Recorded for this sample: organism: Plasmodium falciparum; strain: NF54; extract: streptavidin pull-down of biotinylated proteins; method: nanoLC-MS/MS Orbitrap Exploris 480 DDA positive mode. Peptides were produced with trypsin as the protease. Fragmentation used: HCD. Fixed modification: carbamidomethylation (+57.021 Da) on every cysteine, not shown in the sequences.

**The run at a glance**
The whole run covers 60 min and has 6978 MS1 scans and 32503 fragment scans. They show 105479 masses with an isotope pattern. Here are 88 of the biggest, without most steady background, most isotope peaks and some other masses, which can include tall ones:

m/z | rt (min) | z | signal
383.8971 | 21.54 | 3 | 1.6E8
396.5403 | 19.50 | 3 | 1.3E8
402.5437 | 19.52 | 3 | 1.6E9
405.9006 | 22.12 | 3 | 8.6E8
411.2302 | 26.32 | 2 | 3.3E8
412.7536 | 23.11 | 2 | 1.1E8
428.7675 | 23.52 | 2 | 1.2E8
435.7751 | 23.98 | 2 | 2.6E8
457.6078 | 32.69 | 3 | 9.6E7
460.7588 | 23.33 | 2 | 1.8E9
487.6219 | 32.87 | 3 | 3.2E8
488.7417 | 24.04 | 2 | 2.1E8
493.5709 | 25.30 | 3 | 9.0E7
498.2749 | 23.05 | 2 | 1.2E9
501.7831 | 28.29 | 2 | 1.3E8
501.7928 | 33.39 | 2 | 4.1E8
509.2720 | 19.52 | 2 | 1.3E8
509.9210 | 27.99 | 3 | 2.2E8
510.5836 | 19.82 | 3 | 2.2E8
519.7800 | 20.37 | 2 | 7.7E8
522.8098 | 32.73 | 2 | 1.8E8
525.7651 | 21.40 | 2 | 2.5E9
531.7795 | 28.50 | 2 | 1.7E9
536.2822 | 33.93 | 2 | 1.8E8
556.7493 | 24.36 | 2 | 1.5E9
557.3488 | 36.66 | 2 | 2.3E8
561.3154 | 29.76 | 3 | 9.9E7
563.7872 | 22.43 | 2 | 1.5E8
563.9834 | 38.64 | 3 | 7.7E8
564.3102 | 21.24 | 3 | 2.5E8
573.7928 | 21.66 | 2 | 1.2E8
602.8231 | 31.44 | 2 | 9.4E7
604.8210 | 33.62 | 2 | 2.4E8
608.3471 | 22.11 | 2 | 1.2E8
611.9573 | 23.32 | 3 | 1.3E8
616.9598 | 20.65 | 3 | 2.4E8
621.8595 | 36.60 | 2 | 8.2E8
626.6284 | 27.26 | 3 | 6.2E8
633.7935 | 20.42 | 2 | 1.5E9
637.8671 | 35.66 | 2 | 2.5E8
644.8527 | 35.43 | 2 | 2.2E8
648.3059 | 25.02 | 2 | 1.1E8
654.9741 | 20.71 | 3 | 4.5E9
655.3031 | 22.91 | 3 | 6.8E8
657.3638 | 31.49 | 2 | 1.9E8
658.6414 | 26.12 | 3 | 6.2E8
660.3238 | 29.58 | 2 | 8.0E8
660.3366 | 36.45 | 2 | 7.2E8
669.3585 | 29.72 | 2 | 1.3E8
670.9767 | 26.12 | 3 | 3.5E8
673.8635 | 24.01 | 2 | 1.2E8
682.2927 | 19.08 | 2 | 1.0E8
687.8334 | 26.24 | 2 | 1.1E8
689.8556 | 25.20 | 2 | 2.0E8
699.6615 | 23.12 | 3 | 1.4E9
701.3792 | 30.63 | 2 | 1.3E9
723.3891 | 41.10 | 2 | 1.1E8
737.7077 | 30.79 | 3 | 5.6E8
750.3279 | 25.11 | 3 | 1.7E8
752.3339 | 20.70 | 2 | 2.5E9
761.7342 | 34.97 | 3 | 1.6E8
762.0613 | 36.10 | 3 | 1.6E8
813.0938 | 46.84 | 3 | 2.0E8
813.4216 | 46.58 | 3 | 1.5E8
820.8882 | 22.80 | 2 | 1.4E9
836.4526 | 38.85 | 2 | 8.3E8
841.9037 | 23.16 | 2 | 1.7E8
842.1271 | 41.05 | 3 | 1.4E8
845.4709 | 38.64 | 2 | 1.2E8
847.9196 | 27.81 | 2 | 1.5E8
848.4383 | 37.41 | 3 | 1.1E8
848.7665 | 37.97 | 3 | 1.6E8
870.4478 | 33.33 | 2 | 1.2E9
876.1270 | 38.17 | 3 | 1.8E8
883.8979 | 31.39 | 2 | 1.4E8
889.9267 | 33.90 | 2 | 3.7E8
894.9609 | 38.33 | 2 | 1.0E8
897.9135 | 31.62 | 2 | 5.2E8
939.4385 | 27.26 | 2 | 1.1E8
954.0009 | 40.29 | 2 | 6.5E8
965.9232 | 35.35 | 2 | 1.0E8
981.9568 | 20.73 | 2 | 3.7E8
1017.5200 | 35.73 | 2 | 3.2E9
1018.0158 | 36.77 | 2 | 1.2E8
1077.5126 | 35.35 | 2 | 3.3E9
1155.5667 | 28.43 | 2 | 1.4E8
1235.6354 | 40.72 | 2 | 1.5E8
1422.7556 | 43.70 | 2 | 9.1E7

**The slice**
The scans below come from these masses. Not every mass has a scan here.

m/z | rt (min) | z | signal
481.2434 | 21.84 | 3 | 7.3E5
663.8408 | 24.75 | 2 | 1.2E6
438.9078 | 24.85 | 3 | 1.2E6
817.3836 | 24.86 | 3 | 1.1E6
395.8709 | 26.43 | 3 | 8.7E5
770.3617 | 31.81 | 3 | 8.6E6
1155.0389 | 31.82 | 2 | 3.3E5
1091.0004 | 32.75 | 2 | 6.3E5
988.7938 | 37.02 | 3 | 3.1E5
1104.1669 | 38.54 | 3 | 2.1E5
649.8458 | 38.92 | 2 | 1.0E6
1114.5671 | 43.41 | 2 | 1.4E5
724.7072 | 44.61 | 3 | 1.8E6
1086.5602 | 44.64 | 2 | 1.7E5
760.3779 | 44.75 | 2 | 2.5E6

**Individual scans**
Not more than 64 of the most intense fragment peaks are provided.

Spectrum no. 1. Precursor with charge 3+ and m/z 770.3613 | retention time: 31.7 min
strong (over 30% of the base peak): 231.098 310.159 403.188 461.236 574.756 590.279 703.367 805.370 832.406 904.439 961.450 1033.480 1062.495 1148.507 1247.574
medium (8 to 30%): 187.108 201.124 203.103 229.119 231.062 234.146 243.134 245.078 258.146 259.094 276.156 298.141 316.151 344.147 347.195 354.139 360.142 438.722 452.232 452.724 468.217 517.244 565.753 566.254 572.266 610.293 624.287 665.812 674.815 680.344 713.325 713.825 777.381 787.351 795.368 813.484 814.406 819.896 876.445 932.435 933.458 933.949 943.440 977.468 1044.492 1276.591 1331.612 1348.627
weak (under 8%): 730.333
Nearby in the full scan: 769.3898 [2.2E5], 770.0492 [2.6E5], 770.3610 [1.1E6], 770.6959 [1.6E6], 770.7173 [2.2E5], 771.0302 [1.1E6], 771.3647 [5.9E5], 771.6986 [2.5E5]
What it could be:
* TDHPK[Biotin]VEDVTEELENAEK, probable
Fragment matches: 201.12 internal-VT; 203.10 internal-TE-CO; 229.12 internal-VE; 231.10 internal-TE; 243.13 internal-EL; 245.08 internal-ED; 258.15 y2-H2O; 259.09 internal-EE; 276.16 y2; 298.14 internal-DVT-H2O; 316.15 internal-DVT; 344.15 internal-VED; 347.20 y3; 354.14 b3; 360.14 internal-TEE; 403.19 b5++; 452.23 internal-PK[Biotin]; 452.72 b6++; 461.24 y4; 517.24 b7++; 565.75 b8-H2O++; 566.25 b8-H2O++ isotope; 572.27 y5-H2O; 574.76 b8++; 590.28 y5; 624.29 b9++; 665.81 b10-H2O++; 674.82 b10++; 680.34 internal-PK[Biotin]VE; 703.37 y6; 730.33 b11-H2O++; 787.35 b5-H2O; 795.37 internal-PK[Biotin]VED; 805.37 b5; 832.41 y7; 876.45 a6; 904.44 b6; 943.44 y8-H2O; 961.45 y8; 1033.48 b7; 1044.49 y9-H2O; 1062.50 y9; 1148.51 b8; 1247.57 b9; 1276.59 y11; 1348.63 b10

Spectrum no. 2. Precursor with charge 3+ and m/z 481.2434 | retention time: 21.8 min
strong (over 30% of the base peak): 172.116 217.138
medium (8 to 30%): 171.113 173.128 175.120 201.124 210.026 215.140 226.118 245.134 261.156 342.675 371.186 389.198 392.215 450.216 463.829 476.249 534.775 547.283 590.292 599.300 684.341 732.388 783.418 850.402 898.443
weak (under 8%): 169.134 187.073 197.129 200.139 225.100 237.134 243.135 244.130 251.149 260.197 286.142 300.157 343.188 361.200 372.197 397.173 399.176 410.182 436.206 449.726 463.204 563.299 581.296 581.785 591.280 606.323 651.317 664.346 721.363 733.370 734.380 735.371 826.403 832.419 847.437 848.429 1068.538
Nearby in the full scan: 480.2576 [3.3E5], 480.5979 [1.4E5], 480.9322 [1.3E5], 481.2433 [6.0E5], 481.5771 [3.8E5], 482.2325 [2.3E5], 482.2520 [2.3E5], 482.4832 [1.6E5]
What it could be:
* MIEGLDVHASQNK, confident
Fragment matches: 171.11 internal-GL; 187.07 internal-EG; 215.14 internal-IE-CO; 217.14 a2; 237.13 internal-VH; 243.14 internal-IE; 244.13 y2-NH3; 245.13 b2; 261.16 y2; 286.14 internal-GLD; 300.16 internal-IEG; 342.68 y6++; 392.22 y7++; 449.73 y8++; 476.25 y4; 534.78 y10++; 547.28 y5; 590.29 y11-H2O++; 591.28 b11++; 599.30 y11++; 684.34 y6; 721.36 p++; 783.42 y7; 898.44 y8; 1068.54 y10

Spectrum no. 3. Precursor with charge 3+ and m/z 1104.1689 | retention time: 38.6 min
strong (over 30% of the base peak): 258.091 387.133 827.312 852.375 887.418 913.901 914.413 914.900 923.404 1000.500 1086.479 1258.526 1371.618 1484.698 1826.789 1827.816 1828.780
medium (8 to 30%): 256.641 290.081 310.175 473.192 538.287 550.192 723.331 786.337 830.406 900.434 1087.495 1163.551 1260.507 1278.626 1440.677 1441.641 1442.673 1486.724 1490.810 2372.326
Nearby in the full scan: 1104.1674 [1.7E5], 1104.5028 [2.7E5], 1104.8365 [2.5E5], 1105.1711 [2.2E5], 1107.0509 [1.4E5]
What it could be:
* DDIEIHEAYGDLIPCEYNYLGYEVEYK, confident
Fragment matches: 258.09 internal-PC; 290.08 internal-CE; 310.18 y2; 387.13 internal-PCE; 473.19 b4; 538.29 y4; 723.33 b6; 830.41 y6; 852.38 b7; 887.42 y7; 913.90 y14++; 923.40 b8; 1000.50 y8; 1086.48 b9; 1163.55 y9; 1258.53 b11; 1371.62 b12; 1440.68 y11; 1484.70 b13; 1826.79 y14

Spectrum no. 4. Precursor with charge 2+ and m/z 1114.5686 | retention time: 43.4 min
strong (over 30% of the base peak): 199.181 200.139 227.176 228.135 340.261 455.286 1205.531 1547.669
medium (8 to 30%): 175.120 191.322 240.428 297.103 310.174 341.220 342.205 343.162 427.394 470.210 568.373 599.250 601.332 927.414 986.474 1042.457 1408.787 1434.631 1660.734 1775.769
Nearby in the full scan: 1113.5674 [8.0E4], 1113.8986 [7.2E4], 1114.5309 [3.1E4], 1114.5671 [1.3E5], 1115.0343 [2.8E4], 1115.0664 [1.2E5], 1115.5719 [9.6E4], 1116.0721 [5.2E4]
What it could be:
* ILILDINDIYDNTIECYK, confident
Fragment matches: 199.18 a2; 200.14 internal-IN-CO; 227.18 b2; 228.14 internal-IN; 310.17 y2; 340.26 b3; 342.21 internal-ILD; 343.16 internal-DIN; 455.29 internal-LILD; 470.21 y3; 568.37 b5; 599.25 y4; 927.41 y7; 1042.46 y8; 1205.53 y9; 1547.67 y12; 1660.73 y13; 1775.77 y14

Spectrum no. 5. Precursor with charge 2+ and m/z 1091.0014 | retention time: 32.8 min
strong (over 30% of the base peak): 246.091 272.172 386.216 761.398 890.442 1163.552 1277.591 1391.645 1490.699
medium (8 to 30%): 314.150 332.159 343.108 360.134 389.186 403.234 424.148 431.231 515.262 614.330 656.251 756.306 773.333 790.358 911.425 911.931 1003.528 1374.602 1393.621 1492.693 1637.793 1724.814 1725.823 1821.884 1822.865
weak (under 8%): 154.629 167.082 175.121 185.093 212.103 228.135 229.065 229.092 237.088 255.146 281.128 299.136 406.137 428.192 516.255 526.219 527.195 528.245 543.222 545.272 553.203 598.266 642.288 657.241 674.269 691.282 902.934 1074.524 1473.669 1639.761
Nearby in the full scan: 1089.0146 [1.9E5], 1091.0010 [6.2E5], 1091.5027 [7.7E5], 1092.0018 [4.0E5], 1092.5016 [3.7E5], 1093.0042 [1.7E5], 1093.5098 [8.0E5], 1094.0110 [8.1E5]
What it could be:
* MNNPSFVNNCIEFVENPR, confident
Fragment matches: 167.08 internal-PS-H2O; 175.12 y1; 185.09 internal-PS; 212.10 internal-NP; 229.07 b2-NH3; 229.09 internal-NN; 246.09 b2; 255.15 y2-NH3; 272.17 y2; 281.13 internal-NPS-H2O; 299.14 internal-NPS; 343.11 b3-NH3; 360.13 b3; 386.22 y3; 431.23 internal-PSFV; 515.26 y4; 527.20 b5-NH3; 545.27 internal-PSFVN; 614.33 y5; 674.27 b6-NH3; 691.28 b6; 761.40 y6; 773.33 b7-NH3; 790.36 b7; 890.44 y7; 902.93 y15-NH3++; 911.43 y15++; 911.93 y15++ isotope; 1003.53 y8; 1163.55 y9; 1277.59 y10; 1374.60 y11-NH3; 1391.65 y11; 1473.67 y12-NH3; 1490.70 y12; 1637.79 y13; 1724.81 y14; 1725.82 y14 isotope; 1821.88 y15

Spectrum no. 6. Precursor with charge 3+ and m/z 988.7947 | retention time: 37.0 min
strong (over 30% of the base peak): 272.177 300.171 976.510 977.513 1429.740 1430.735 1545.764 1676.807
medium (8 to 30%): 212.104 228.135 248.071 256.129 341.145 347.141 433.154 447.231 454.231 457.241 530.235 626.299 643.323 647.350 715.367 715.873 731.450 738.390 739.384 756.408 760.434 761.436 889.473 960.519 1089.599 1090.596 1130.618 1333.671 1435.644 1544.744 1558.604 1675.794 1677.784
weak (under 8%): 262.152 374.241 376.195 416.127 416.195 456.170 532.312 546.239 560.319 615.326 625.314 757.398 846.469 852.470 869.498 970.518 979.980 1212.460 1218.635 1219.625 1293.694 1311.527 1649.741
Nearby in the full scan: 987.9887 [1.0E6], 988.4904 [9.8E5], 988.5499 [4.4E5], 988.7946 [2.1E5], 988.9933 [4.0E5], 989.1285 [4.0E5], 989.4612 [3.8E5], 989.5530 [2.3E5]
What it could be:
* SCVMSGYTHGAEYDIYGINDPFLQVK, probable
Fragment matches: 248.07 b2; 347.14 b3; 374.24 y3; 647.35 y11++; 731.45 y6; 846.47 y7; 960.52 y8; 1130.62 y10; 1293.69 y11; 1558.60 b14
Another precursor seems to contribute: IWMDPNEISEISLANSR (2+, m/z 987.99): 262.15 y2; 300.17 b2; 376.20 y3; 447.23 y4; 546.24 b4; 560.32 y5; 760.43 y7; 889.47 y8; 976.51 y9; 1089.60 y10; 1218.64 y11; 1429.74 y13; 1675.79 y15

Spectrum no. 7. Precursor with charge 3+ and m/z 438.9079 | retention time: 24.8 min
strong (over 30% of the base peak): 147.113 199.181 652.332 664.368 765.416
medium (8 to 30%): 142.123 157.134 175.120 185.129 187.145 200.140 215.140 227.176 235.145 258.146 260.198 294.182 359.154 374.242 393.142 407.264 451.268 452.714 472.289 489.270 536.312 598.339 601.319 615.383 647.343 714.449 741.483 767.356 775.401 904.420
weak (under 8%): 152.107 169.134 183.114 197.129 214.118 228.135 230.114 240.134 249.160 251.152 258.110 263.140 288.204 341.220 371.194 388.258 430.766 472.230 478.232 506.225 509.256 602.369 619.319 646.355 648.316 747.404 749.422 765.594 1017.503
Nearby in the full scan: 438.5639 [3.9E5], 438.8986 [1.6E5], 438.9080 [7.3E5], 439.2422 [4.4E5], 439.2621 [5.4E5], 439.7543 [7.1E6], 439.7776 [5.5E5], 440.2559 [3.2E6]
What it could be:
* IAIIHNEFTEK, confident
Fragment matches: 147.11 y1; 157.13 a2; 185.13 b2; 258.15 y2-H2O; 452.71 y7++; 509.26 y8++; 601.32 y10++; 767.36 y6; 904.42 y7; 1017.50 y8
Another precursor seems to contribute: LLYDNLK (2+, m/z 439.75): 227.18 b2; 260.20 y2; 374.24 y3; 489.27 y4; 652.33 y5; 765.42 y6

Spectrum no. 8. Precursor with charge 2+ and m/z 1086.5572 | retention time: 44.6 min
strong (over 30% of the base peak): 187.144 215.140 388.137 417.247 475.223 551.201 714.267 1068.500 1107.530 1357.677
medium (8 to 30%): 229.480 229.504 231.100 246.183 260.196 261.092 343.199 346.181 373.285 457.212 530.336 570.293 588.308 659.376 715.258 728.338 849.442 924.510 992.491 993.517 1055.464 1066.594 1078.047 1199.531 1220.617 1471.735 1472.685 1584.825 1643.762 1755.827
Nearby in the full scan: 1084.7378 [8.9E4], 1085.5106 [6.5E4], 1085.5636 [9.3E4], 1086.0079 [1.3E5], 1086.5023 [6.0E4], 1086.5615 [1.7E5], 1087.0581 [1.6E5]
What it could be:
* TLMELLNHLDGFEELGNVK, confident
Fragment matches: 187.14 a2; 215.14 b2; 246.18 y2; 261.09 internal-ME; 343.20 y3-NH3; 346.18 b3; 417.25 y4; 457.21 b4-H2O; 475.22 b4; 530.34 y5; 570.29 b5-H2O; 588.31 b5; 659.38 y6; 849.44 y15++; 1078.05 p-NH3++; 1107.53 y10; 1220.62 y11; 1357.68 y12; 1471.74 y13; 1584.83 y14

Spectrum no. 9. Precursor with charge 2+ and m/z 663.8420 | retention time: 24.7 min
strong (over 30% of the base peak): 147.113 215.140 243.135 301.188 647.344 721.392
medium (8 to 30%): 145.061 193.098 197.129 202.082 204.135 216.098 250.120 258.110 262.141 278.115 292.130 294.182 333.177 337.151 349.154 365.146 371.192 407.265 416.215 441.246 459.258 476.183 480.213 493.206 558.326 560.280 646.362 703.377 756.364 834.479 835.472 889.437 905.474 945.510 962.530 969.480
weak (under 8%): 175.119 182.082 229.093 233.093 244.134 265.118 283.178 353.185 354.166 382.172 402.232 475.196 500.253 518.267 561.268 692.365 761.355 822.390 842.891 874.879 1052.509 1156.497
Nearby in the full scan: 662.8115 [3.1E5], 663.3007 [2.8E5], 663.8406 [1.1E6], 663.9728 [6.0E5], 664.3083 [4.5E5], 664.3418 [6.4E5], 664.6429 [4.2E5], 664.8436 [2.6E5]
What it could be:
* SGGYQIYVGTPGK, confident
Fragment matches: 145.06 b2; 147.11 y1; 202.08 b3; 204.14 y2; 278.12 internal-GGY; 283.18 y3-H2O; 292.13 internal-YQ; 301.19 y3; 337.15 a4; 349.15 internal-GYQ; 365.15 b4; 402.23 y4; 441.25 y5-H2O; 459.26 y5; 475.20 b5-H2O; 476.18 b5-NH3; 493.21 b5; 558.33 y6; 703.38 y7-H2O; 721.39 y7; 834.48 y8; 945.51 y9-NH3; 962.53 y9
Another precursor seems to contribute: LEYNYNSHNVYIM[Oxidation]ADK (3+, m/z 663.97): 243.14 b2; 262.14 y2; 333.18 y3; 480.21 y4; 756.36 y6; 969.48 y8

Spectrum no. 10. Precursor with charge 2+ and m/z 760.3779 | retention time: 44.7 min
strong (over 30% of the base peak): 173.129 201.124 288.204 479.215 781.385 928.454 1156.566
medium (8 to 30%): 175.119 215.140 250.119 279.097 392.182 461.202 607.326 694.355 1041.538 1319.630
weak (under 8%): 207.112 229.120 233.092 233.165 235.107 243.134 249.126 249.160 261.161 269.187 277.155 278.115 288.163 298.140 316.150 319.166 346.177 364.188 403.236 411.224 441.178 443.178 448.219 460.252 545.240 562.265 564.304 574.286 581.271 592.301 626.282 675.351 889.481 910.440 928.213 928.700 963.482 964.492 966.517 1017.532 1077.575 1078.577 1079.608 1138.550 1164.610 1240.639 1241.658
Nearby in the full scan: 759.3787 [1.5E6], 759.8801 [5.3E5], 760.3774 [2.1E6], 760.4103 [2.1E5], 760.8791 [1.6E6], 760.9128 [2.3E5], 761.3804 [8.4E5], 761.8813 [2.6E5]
What it could be:
* SLYDIFSSFGDIR, confident
Fragment matches: 173.13 a2; 175.12 y1; 201.12 b2; 207.11 internal-FS-CO; 229.12 internal-DI; 233.17 internal-IF-CO; 235.11 internal-FS; 249.16 internal-LY-CO; 261.16 internal-IF; 277.16 internal-LY; 279.10 internal-YD; 288.20 y2; 346.18 b3-H2O; 364.19 b3; 392.18 internal-LYD; 460.25 y4; 461.20 b4-H2O; 479.22 b4; 564.30 a5; 574.29 b5-H2O; 592.30 b5; 607.33 y5; 694.36 y6; 781.39 y7; 910.44 y8-H2O; 928.45 y8; 1041.54 y9; 1138.55 y10-H2O; 1156.57 y10; 1319.63 y11

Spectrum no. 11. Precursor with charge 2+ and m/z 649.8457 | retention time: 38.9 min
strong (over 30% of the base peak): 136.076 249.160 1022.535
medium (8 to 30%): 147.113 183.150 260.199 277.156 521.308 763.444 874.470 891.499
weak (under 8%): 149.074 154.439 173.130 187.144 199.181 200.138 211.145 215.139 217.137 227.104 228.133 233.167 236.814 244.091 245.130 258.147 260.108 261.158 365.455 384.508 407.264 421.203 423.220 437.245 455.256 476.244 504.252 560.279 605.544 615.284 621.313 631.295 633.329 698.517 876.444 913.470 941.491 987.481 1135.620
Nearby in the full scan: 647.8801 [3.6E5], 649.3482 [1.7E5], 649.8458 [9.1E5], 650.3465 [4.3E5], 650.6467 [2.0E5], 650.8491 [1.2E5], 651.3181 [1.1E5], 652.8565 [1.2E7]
What it could be:
* YIMQLENFLK, confident
Fragment matches: 136.08 immonium Y; 147.11 y1; 217.14 internal-IM-CO; 233.17 internal-FL-CO; 244.09 internal-EN; 245.13 internal-IM; 249.16 a2; 260.11 internal-MQ; 260.20 y2; 261.16 internal-FL; 277.16 b2; 407.26 y3; 437.25 y7-H2O++; 521.31 y4; 633.33 y5-NH3; 763.44 y6; 874.47 y7-NH3; 891.50 y7; 1022.54 y8; 1135.62 y9

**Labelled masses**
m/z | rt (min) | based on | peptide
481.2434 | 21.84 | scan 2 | MIEGLDVHASQNK
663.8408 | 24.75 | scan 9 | SGGYQIYVGTPGK
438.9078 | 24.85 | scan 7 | IAIIHNEFTEK
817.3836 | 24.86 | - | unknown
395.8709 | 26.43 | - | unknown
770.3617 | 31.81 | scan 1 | TDHPK[Biotin]VEDVTEELENAEK
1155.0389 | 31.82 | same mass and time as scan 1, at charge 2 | TDHPK[Biotin]VEDVTEELENAEK
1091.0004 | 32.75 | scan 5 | MNNPSFVNNCIEFVENPR
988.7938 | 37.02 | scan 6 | SCVMSGYTHGAEYDIYGINDPFLQVK
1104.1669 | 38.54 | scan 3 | DDIEIHEAYGDLIPCEYNYLGYEVEYK
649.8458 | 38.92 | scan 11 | YIMQLENFLK
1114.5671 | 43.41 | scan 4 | ILILDINDIYDNTIECYK
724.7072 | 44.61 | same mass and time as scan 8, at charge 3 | TLMELLNHLDGFEELGNVK
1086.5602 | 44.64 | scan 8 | TLMELLNHLDGFEELGNVK
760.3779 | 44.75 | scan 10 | SLYDIFSSFGDIR